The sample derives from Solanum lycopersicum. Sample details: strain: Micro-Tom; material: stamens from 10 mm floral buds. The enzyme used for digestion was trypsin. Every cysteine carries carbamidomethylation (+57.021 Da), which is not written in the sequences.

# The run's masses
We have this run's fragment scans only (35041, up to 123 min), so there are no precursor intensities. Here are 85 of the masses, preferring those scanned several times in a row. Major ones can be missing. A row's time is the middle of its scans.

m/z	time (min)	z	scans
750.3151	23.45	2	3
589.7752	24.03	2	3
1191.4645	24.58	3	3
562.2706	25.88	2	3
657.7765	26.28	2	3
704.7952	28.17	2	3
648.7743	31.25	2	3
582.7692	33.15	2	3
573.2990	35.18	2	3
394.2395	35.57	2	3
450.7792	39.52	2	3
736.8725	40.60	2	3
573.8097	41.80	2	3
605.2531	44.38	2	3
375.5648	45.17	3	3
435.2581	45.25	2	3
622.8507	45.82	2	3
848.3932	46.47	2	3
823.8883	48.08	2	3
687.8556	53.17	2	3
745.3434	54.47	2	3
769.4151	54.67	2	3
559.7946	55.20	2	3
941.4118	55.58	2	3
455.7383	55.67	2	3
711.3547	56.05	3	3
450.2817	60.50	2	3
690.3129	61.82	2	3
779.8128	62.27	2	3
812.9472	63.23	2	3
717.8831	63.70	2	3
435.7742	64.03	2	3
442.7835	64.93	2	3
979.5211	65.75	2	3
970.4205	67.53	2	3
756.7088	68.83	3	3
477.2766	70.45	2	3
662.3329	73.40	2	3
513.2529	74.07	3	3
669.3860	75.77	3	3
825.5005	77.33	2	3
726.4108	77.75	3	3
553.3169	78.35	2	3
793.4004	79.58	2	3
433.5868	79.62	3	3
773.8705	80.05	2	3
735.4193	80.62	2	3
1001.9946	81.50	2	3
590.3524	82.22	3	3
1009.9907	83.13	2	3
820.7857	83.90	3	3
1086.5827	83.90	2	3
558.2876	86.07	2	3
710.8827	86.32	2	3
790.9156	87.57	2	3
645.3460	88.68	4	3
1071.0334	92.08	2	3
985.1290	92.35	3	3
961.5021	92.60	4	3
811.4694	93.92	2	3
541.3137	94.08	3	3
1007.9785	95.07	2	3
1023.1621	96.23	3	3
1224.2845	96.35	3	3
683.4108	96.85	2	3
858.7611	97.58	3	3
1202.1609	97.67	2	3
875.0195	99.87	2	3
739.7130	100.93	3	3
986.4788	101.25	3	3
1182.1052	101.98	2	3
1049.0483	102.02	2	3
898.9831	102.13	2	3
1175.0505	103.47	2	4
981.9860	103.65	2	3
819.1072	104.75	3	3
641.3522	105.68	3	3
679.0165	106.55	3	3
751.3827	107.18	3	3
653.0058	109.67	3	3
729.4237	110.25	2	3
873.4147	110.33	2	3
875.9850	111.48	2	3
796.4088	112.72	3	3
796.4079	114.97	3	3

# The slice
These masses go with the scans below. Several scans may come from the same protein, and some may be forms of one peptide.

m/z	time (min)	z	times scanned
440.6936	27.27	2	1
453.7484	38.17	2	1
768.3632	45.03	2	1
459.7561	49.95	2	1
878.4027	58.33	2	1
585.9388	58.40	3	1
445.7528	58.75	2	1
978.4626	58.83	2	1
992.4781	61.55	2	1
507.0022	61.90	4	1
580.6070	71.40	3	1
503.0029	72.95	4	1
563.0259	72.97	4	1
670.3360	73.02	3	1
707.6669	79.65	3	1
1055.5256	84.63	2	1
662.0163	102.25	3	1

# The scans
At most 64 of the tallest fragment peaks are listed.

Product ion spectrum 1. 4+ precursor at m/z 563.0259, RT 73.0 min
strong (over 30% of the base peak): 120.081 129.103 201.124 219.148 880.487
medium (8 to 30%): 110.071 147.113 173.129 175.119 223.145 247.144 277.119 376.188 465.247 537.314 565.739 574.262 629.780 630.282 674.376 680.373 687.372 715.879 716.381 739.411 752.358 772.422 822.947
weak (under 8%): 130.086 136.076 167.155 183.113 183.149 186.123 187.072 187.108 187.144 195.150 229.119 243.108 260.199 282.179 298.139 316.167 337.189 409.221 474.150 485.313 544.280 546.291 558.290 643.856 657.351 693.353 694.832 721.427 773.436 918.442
Hits:
1. VFEVSLADLQNDEDHSFRK 0.99
Peak labels: immonium F at 120.081 | a2 at 219.148 | y1-H2O at 129.103 | y9²⁺ at 574.262 | b2 at 247.144 | immonium H at 110.071 | y10-NH3²⁺ isotope at 630.282 | y10-NH3²⁺ at 629.780 | y5 at 674.376 | b3 at 376.188 | y4 at 537.314 | y1 at 147.113 | y11²⁺ at 694.832 | b5-H2O at 544.280 | y7 at 918.442 | int. NDED at 474.150 | y1-NH3 at 130.086

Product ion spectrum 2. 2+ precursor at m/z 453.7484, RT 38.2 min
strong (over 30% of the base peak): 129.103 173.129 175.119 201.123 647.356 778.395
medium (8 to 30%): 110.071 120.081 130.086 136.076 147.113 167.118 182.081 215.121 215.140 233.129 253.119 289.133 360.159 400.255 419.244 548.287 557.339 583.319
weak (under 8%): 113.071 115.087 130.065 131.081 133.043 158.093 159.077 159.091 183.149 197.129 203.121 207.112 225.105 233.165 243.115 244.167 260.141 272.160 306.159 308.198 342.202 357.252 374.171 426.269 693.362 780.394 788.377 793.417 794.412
Hits:
1. KMVEIMR 0.99
Peak labels: y6 at 778.395 | y5 at 647.356 | y1 at 175.119 | y4 at 548.287 | y3 at 419.244 | y2-NH3 at 289.133 | int. MVE at 360.159 | y2 at 306.159 | y1-NH3 at 158.093 | b2-NH3 at 243.115 | b2 at 260.141 | int. VEI at 342.202

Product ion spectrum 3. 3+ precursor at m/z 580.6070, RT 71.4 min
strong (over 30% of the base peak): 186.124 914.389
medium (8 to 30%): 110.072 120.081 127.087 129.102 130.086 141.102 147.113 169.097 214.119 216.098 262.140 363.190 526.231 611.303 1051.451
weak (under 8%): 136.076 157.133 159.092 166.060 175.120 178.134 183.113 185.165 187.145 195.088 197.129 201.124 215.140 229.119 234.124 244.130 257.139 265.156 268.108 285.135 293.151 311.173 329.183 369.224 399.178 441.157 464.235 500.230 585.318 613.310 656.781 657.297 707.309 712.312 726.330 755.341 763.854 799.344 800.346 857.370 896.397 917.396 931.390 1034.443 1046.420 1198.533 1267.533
Hits:
1. NVLTNFHGMDFTTDK 0.99
Peak labels: a2 at 186.124 | y8 at 914.389 | immonium H at 110.072 | y1 at 147.113 | y9 at 1051.451 | y1-H2O at 129.102 | b2 at 214.119 | y9²⁺ at 526.231 | y2 at 262.140 | immonium F at 120.081 | y1-NH3 at 130.086 | y3 at 363.190 | int. TN at 216.098 | y5 at 611.303 | y12²⁺ at 707.309 | y4 at 464.235 | int. FH at 285.135 | y6 at 726.330 | y13²⁺ at 763.854 | int. LTN-H2O at 311.173 | int. LT-CO at 187.145 | int. LTN at 329.183 | y7 at 857.370 | int. FH-CO at 257.139 | y2-H2O at 244.130 | int. LT-H2O at 197.129 | int. HG at 195.088 | int. HGMD at 441.157 | y13-NH3²⁺ at 755.341 | int. LT at 215.140 | y11²⁺ at 656.781 | int. NFH at 399.178

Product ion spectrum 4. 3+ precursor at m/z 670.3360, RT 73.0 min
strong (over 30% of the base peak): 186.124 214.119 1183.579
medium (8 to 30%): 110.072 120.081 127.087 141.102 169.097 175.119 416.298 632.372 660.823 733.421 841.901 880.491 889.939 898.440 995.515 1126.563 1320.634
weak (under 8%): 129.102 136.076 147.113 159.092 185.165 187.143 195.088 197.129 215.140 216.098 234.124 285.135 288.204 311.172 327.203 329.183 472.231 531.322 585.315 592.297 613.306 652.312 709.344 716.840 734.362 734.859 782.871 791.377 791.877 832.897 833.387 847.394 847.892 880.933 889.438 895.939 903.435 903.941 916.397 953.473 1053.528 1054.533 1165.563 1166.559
Compared with scan 3, this peptide measures about 269.19 Da heavier. Shared peaks include scan 3's b2. Shifted by that mass: scan 3's y1 to 416.298 (y3 here), y2 to 531.322 (y4 here), y3 to 632.372 (y5 here), y4 to 733.421 (y6 here), y5 to 880.491 (y7 here).
Hits:
1. NVLTNFHGMDFTTDKLR 0.99
Peak labels: a2 at 186.124 | y10 at 1183.579 | b2 at 214.119 | y11²⁺ at 660.823 | y15²⁺ at 898.440 | immonium H at 110.072 | y14²⁺ at 841.901 | y3 at 416.298 | y7 at 880.491 | y11 at 1320.634 | y1 at 175.119 | y8 at 995.515 | y15-NH3²⁺ at 889.939 | immonium F at 120.081 | y9 at 1126.563 | y5 at 632.372 | y6 at 733.421 | y13²⁺ isotope at 791.877 | y13²⁺ at 791.377 | y12²⁺ isotope at 734.859 | y12²⁺ at 734.362 | int. FH at 285.135 | int. TN at 216.098 | y15-H2O²⁺ at 889.438 | int. LT at 215.140 | int. LTN at 329.183 | y10²⁺ at 592.297 | y10-NH3 at 1166.559 | b3 at 327.203 | int. LTN-H2O at 311.172 | y4 at 531.322 | y14-NH3²⁺ at 833.387 | y10-H2O at 1165.563 | y14-H2O²⁺ at 832.897 | y2 at 288.204 | int. HG at 195.088 | int. LT-CO at 187.143 | y13-NH3²⁺ at 782.871 | int. LT-H2O at 197.129 | y11-NH3²⁺ at 652.312

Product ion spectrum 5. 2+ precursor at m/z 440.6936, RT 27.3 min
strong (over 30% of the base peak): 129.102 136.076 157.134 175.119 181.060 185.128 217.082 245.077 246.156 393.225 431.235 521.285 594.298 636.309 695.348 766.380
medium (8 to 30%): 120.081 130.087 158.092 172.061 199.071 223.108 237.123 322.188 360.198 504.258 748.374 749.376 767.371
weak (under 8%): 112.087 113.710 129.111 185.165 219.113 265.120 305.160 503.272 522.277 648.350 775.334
Hits:
1. DEDQAFR 0.99
Peak labels: a2 at 217.082 | y5 at 636.309 | y1 at 175.119 | y4 at 521.285 | y3 at 393.225 | b2 at 245.077 | y4-NH3 at 504.258 | y2 at 322.188 | y1-NH3 at 158.092 | immonium F at 120.081 | y2-NH3 at 305.160 | int. AF at 219.113 | y4-H2O at 503.272 | immonium R-NH3 at 112.087

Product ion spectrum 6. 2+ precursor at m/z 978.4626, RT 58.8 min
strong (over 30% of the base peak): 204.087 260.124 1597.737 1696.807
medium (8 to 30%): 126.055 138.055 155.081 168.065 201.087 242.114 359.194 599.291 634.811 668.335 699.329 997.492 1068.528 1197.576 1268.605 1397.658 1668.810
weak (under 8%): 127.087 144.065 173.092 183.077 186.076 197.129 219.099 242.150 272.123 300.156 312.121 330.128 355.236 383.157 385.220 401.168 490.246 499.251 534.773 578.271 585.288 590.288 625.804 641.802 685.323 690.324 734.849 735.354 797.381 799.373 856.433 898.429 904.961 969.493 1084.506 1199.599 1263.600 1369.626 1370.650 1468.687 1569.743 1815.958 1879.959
Hits:
1. LDRPADETVAEAEAEVPGS 0.99
Peak labels: y3 at 260.124 | b16 at 1696.807 | b15 at 1597.737 | int. PG at 155.081 | int. AE at 201.087 | a16 at 1668.810 | b11 at 1197.576 | b9 at 997.492 | b12²⁺ at 634.811 | b10 at 1068.528 | y3-H2O at 242.114 | b11²⁺ at 599.291 | b13²⁺ at 699.329 | b12 at 1268.605 | b13 at 1397.658 | b6 at 668.335 | y4 at 359.194 | int. AEA at 272.123 | int. AEAE at 401.168 | b11-H2O²⁺ at 590.288 | b14 at 1468.687 | b13-H2O²⁺ at 690.324 | a15 at 1569.743 | int. AE-H2O at 183.077 | b3 at 385.220 | int. EAE at 330.128 | b8 at 898.429 | b10²⁺ at 534.773 | int. EAE-H2O at 312.121 | b14²⁺ isotope at 735.354 | b9²⁺ at 499.251 | b9-H2O²⁺ at 490.246 | b15²⁺ at 799.373 | b12-H2O²⁺ at 625.804 | b7 at 797.381 | b14²⁺ at 734.849 | int. AE-CO at 173.092 | int. PG-CO at 127.087 | int. VAE at 300.156 | int. VP at 197.129

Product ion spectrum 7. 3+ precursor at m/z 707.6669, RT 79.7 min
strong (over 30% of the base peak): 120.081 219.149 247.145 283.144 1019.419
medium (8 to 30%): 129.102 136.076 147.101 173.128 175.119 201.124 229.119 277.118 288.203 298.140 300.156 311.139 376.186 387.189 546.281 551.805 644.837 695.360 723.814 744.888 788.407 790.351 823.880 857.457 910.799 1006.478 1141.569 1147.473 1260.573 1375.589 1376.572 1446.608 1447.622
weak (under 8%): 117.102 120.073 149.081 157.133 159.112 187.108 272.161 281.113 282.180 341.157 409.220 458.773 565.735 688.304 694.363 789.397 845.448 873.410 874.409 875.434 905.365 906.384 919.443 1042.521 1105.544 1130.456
Relative to scan 1, the neutral mass is about 128.10 Da lighter. Shared peaks include scan 1's b2 and b3. Shifted by that mass: scan 1's y4 to 409.220 (y3 here), y5 to 546.281 (y4 here), y7 to 790.351 (y6 here).
Hits:
1. VFEVSLADLQNDEDHSFR 0.99
Peak labels: immonium F at 120.081 | a2 at 219.149 | b2 at 247.145 | y8 at 1019.419 | int. SL at 201.124 | b3 at 376.186 | y4 at 546.281 | int. FE at 277.118 | y1 at 175.119 | y9 at 1147.473 | y11 at 1375.589 | y14²⁺ at 823.880 | int. SL-CO at 173.128 | int. LAD at 300.156 | y12 isotope at 1447.622 | y10 at 1260.573 | y12 at 1446.608 | int. EV at 229.119 | y12²⁺ at 723.814 | int. SLAD at 387.189 | y6 at 790.351 | y3 at 409.220 | int. VS-CO at 159.112 | y11²⁺ at 688.304 | int. VS at 187.108 | y9-NH3 at 1130.456 | y7 at 905.365 | y9-NH3²⁺ at 565.735 | int. SLA at 272.161 | y15²⁺ at 873.410

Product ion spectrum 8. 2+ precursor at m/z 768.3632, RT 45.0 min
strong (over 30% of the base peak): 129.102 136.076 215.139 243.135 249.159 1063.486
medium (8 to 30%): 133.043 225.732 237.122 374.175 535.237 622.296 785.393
Hits:
1. EIMVNQAQSCDLK 0.90
Peak labels: a2 at 215.139 | y9 at 1063.486 | b2 at 243.135 | y1-H2O at 129.102 | b3 at 374.175 | y5 at 622.296 | immonium C(cam) at 133.043

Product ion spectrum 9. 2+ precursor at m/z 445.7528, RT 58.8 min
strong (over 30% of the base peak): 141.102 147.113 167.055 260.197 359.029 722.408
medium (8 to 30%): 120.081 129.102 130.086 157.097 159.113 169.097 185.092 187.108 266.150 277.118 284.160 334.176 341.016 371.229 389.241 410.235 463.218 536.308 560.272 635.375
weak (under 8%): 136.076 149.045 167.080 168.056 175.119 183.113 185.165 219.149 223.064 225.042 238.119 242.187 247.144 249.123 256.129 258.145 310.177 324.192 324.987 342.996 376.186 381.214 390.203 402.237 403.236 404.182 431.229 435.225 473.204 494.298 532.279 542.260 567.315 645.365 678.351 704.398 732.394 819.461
Hits:
1. APSVFEIK 0.99
Peak labels: y6 at 722.408 | a2 at 141.102 | y2 at 260.197 | y1 at 147.113 | y4 at 536.308 | int. FE at 277.118 | y7²⁺ at 410.235 | int. SVFE at 463.218 | y1-H2O at 129.102 | b2 at 169.097 | y1-NH3 at 130.086 | y5 at 635.375 | immonium F at 120.081 | int. PS-CO at 157.097 | int. PS at 185.092 | int. SV-CO at 159.113 | int. PSVFE at 560.272 | int. SVF at 334.176 | int. SV at 187.108 | y3-H2O at 371.229 | int. PSV at 284.160 | y3 at 389.241 | int. PSV-H2O at 266.150 | y7 at 819.461 | int. VFE at 376.186 | int. PS-H2O at 167.080 | b3 at 256.129 | int. PSVF at 431.229 | y2-H2O at 242.187 | int. FE-CO at 249.123 | int. VF at 247.144 | int. FEI at 390.203 | y6-H2O at 704.398 | b3-H2O at 238.119 | int. VF-CO at 219.149

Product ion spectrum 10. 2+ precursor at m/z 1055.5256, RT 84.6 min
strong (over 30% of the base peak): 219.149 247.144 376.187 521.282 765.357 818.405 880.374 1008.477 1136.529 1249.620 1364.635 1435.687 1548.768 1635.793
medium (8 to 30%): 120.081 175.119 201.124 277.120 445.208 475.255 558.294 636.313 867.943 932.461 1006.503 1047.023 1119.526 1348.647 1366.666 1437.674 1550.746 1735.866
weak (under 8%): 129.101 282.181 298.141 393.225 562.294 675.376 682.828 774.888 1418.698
Relative to scan 5, the neutral mass is about 1229.66 Da heavier. Recurring here: scan 5's y1, y3, y4 and y5.
Hits:
1. VFEVSLADLQKDEDQAFR 0.99
Peak labels: b3 at 376.187 | y12 at 1435.687 | b2 at 247.144 | y11 at 1364.635 | y14 at 1635.793 | y4 at 521.282 | y10 at 1249.620 | y7 at 880.374 | a2 at 219.149 | y8 at 1008.477 | y14²⁺ at 818.405 | y13 at 1548.768 | y9 at 1136.529 | y6 at 765.357 | immonium F at 120.081 | y16²⁺ at 932.461 | y15²⁺ at 867.943 | y1 at 175.119 | int. FE at 277.120 | int. SL at 201.124 | p-NH3²⁺ at 1047.023 | b4 at 475.255 | y5 at 636.313 | y13²⁺ at 774.888 | y3 at 393.225 | b6 at 675.376 | b5 at 562.294 | y11²⁺ at 682.828

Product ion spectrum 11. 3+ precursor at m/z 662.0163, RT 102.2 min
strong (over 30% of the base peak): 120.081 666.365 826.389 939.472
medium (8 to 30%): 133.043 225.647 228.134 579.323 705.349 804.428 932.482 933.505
Hits:
1. TKDNVFVQLLCSIQYR 0.90
Peak labels: y6 at 826.389 | immonium F at 120.081 | y5 at 666.365 | y7 at 939.472 | b8 at 932.482 | b6 at 705.349 | b7 at 804.428 | y4 at 579.323 | int. VQ at 228.134 | immonium C(cam) at 133.043

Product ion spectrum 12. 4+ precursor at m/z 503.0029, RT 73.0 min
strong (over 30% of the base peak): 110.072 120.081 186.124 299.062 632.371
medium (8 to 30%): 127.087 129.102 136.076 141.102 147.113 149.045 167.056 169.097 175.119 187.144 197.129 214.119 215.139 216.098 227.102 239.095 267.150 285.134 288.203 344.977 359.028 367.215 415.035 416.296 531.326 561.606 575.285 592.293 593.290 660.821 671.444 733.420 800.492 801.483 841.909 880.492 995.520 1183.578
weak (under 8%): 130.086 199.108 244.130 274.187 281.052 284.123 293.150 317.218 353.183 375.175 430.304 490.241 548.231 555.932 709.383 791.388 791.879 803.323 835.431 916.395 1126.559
The same neutral mass as scan 4, in a different charge state and at about the same time. Recurring here: that scan's y7, y8, y9, y10, y10²⁺, y11²⁺, y13²⁺ and y14²⁺.
Hits:
1. NVLTNFHGMDFTTDKLR 0.99
Peak labels: a2 at 186.124 | immonium F at 120.081 | y5 at 632.371 | immonium H at 110.072 | y10 at 1183.578 | y11²⁺ at 660.821 | y3 at 416.296 | y4 at 531.326 | y10²⁺ at 592.293 | y6 at 733.420 | b2 at 214.119 | y1 at 175.119 | int. LT-CO at 187.144 | y2 at 288.203 | y7 at 880.492 | y14²⁺ at 841.909 | y8 at 995.520 | int. TN at 216.098 | int. LT-H2O at 197.129 | int. LT at 215.139 | int. FH at 285.134 | y14³⁺ at 561.606 | y6²⁺ at 367.215 | y9 at 1126.559 | y13²⁺ at 791.388 | int. DK at 244.130
Likely also present: KFSETIELQIGLK (3+), giving y1 at 147.113 | y3 at 317.218 | y4 at 430.304 | b5 at 593.290 | y6 at 671.444 | y7 at 800.492

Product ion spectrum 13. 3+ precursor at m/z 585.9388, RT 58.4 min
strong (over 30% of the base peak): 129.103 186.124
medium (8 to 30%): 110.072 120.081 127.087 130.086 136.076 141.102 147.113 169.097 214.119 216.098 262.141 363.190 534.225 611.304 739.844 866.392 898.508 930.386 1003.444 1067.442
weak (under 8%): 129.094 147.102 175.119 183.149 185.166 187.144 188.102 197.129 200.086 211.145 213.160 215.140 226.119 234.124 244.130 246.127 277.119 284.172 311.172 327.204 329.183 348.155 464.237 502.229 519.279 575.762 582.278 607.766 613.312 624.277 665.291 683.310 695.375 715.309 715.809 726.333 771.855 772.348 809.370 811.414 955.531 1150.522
Compared with scan 3, the neutral mass is about 16.00 Da heavier. Recurring here: scan 3's b2, y1, y2, y3, y4, y5 and y6. Shifted by that mass, divided by the ion's charge: scan 3's y8 to 930.386, y9 to 1067.442, y9²⁺ to 534.225, y12²⁺ to 715.309, y13²⁺ to 771.855.
Hits:
1. NVLTNFHGM(+15.99)DFTTDK 0.99
Peak labels: a2 at 186.124 | y1-H2O at 129.103 | int. TN at 216.098 | y8-CH4SO at 866.392 | b2 at 214.119 | y1 at 147.113 | immonium H at 110.072 | y2 at 262.141 | immonium F at 120.081 | y9-CH4SO at 1003.444 | y8 at 930.386 | y1-NH3 at 130.086 | y3 at 363.190 | y9²⁺ at 534.225 | y9 at 1067.442 | y5 at 611.304 | y4 at 464.237 | y12-CH4SO²⁺ at 683.310 | y12²⁺ isotope at 715.809 | int. LTN-H2O at 311.172 | y12²⁺ at 715.309 | int. LTN at 329.183 | y9-CH4SO²⁺ at 502.229 | int. VL-CO at 185.166 | b3 at 327.204 | int. LT at 215.140 | y2-H2O at 244.130 | y13²⁺ at 771.855 | y7-CH4SO at 809.370 | y10-CH4SO²⁺ at 575.762 | int. LT-H2O at 197.129 | y10²⁺ at 607.766 | y6 at 726.333 | int. LT-CO at 187.144 | int. VL at 213.160 | y10-CH4SO at 1150.522 | int. TN-CO at 188.102

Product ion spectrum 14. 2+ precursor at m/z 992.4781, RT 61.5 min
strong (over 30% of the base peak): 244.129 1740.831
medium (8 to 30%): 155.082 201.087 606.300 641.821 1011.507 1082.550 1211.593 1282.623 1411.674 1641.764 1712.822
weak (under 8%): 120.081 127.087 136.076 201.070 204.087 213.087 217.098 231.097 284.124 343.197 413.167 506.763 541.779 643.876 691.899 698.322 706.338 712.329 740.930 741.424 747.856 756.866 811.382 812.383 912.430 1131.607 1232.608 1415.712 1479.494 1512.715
Hits:
1. LDRPAEETVAEAETEVPGA 0.99
Peak labels: y3 at 244.129 | b16 at 1740.831 | b15 at 1641.764 | b11 at 1211.593 | int. PG at 155.082 | b12 at 1282.623 | b9 at 1011.507 | b10 at 1082.550 | b11²⁺ at 606.300 | b13 at 1411.674 | b12²⁺ at 641.821 | int. AE at 201.087 | y4 at 343.197 | b15-H2O²⁺ at 812.383 | int. ET-H2O at 213.087 | b14-H2O²⁺ at 747.856 | b13²⁺ at 706.338 | b10²⁺ at 541.779 | int. ET at 231.097 | b14 at 1512.715 | b14²⁺ at 756.866 | int. PG-CO at 127.087

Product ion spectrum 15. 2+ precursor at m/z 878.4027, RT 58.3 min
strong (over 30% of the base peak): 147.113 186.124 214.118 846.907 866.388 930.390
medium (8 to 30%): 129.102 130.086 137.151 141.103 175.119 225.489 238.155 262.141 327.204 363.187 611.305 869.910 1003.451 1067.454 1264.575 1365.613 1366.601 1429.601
Same neutral mass as scan 13, in a different charge state and at about the same time. Recurring here: scan 13's b2, b3, y1, y2, y3, y5, y8 and y9.
Hits:
1. NVLTNFHGM(+15.99)DFTTDK 0.99
Peak labels: b2 at 214.118 | a2 at 186.124 | y8-CH4SO at 866.388 | y1 at 147.113 | y8 at 930.390 | y1-H2O at 129.102 | y9-CH4SO at 1003.451 | y2 at 262.141 | y12 at 1429.601 | y12-CH4SO at 1365.613 | y1-NH3 at 130.086 | b3 at 327.204 | y9 at 1067.454 | y5 at 611.305 | y3 at 363.187

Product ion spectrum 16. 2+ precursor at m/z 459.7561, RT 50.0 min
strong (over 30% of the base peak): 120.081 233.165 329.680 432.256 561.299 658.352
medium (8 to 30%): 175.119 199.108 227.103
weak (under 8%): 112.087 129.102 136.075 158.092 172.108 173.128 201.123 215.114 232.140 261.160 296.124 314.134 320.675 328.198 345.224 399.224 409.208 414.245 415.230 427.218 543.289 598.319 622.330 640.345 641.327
Hits:
1. FIPESIGR 0.99
Peak labels: y6 at 658.352 | immonium F at 120.081 | a2 at 233.165 | y4 at 432.256 | y5 at 561.299 | y6²⁺ at 329.680 | int. PE-CO at 199.108 | int. PE at 227.103 | y1 at 175.119 | int. PES at 314.134 | y6-NH3 at 641.327 | y6-H2O²⁺ at 320.675 | y5-H2O at 543.289 | y3 at 345.224 | y2 at 232.140 | y2-NH3 at 215.114 | b2 at 261.160 | y6-H2O at 640.345 | y1-NH3 at 158.092 | int. SI-CO at 173.128 | int. SI at 201.123 | y4-NH3 at 415.230 | int. PES-H2O at 296.124 | int. IPES at 427.218 | immonium R-NH3 at 112.087 | y4-H2O at 414.245 | y3-NH3 at 328.198

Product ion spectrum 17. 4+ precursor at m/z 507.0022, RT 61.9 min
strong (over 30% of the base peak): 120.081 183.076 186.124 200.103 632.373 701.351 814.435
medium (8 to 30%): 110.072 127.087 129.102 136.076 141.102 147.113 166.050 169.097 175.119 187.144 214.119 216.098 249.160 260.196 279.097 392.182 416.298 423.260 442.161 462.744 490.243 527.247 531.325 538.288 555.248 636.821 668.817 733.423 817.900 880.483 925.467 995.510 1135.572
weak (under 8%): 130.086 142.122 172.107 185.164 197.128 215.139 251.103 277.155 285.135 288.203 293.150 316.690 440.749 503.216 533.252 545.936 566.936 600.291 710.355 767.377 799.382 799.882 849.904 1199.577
Relative to scan 4, this peptide measures about 15.99 Da heavier. Shared peaks include scan 4's y1, y2, y3, y4, y5, y6, y7 and y8. Shifted by that mass, divided by the ion's charge: scan 4's y10 to 1199.577, y10²⁺ to 600.291, y11²⁺ to 668.817, y13²⁺ to 799.382, y14²⁺ to 849.904.
Hits:
1. NVLTNFHGM(+15.99)DFTTDKLR 0.99
Peak labels: a2 at 186.124 | immonium F at 120.081 | y5 at 632.373 | y6 at 733.423 | y3 at 416.298 | immonium H at 110.072 | y4 at 531.325 | y11-CH4SO²⁺ at 636.821 | y10-CH4SO at 1135.572 | y11²⁺ at 668.817 | y1 at 175.119 | b2 at 214.119 | y14-CH4SO²⁺ at 817.900 | y8 at 995.510 | y7 at 880.483 | y7²⁺ at 440.749 | y10 at 1199.577 | y5²⁺ at 316.690 | y14²⁺ at 849.904 | y10²⁺ at 600.291 | y14³⁺ at 566.936 | y13²⁺ isotope at 799.882 | y2 at 288.203 | y13²⁺ at 799.382 | y13-CH4SO²⁺ at 767.377 | y13³⁺ at 533.252

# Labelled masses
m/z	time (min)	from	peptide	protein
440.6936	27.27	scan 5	DEDQAFR	Small ribosomal subunit protein eS1 (A0A3Q7FNL7)
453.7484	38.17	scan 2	KMVEIMR	Small ribosomal subunit protein eS1 (A0A3Q7FNL7)
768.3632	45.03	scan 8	EIMVNQAQSCDLK	a variant or close relative of Small ribosomal subunit protein eS1 (A0A3Q7FNL7)
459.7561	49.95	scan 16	FIPESIGR	Small ribosomal subunit protein eS1 (A0A3Q7FNL7)
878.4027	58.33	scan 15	NVLTNFHGM(+15.99)DFTTDK	Small ribosomal subunit protein eS1 (A0A3Q7FNL7)
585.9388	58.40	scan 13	NVLTNFHGM(+15.99)DFTTDK	Small ribosomal subunit protein eS1 (A0A3Q7FNL7)
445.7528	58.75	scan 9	APSVFEIK	Small ribosomal subunit protein eS1 (A0A3Q7FNL7)
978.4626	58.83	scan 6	LDRPADETVAEAEAEVPGS	Small ribosomal subunit protein eS1 (A0A3Q7FNL7)
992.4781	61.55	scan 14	LDRPAEETVAEAETEVPGA	a variant or close relative of Small ribosomal subunit protein eS1 (A0A3Q7FNL7)
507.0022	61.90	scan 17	NVLTNFHGM(+15.99)DFTTDKLR	Small ribosomal subunit protein eS1 (A0A3Q7FNL7)
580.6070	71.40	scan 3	NVLTNFHGMDFTTDK	Small ribosomal subunit protein eS1 (A0A3Q7FNL7)
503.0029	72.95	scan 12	NVLTNFHGMDFTTDKLR	Small ribosomal subunit protein eS1 (A0A3Q7FNL7)
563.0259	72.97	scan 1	VFEVSLADLQNDEDHSFRK	a variant or close relative of Small ribosomal subunit protein eS1 (A0A3Q7FNL7)
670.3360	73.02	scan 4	NVLTNFHGMDFTTDKLR	Small ribosomal subunit protein eS1 (A0A3Q7FNL7)
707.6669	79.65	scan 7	VFEVSLADLQNDEDHSFR	a variant or close relative of Small ribosomal subunit protein eS1 (A0A3Q7FNL7)
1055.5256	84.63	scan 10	VFEVSLADLQKDEDQAFR	Small ribosomal subunit protein eS1 (A0A3Q7FNL7)
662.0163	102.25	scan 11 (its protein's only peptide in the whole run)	TKDNVFVQLLCSIQYR	Band 7 domain-containing protein (A0A3Q7FDL3) (rests on one peptide)

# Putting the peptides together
- Scans 1, 2, 3, 4, 5, 6, 7, 8, 9, 10, 12, 13, 14, 15, 16 and 17: 12 peptides of Small ribosomal subunit protein eS1 (LOC101260518, A0A3Q7FNL7) or of its close relatives.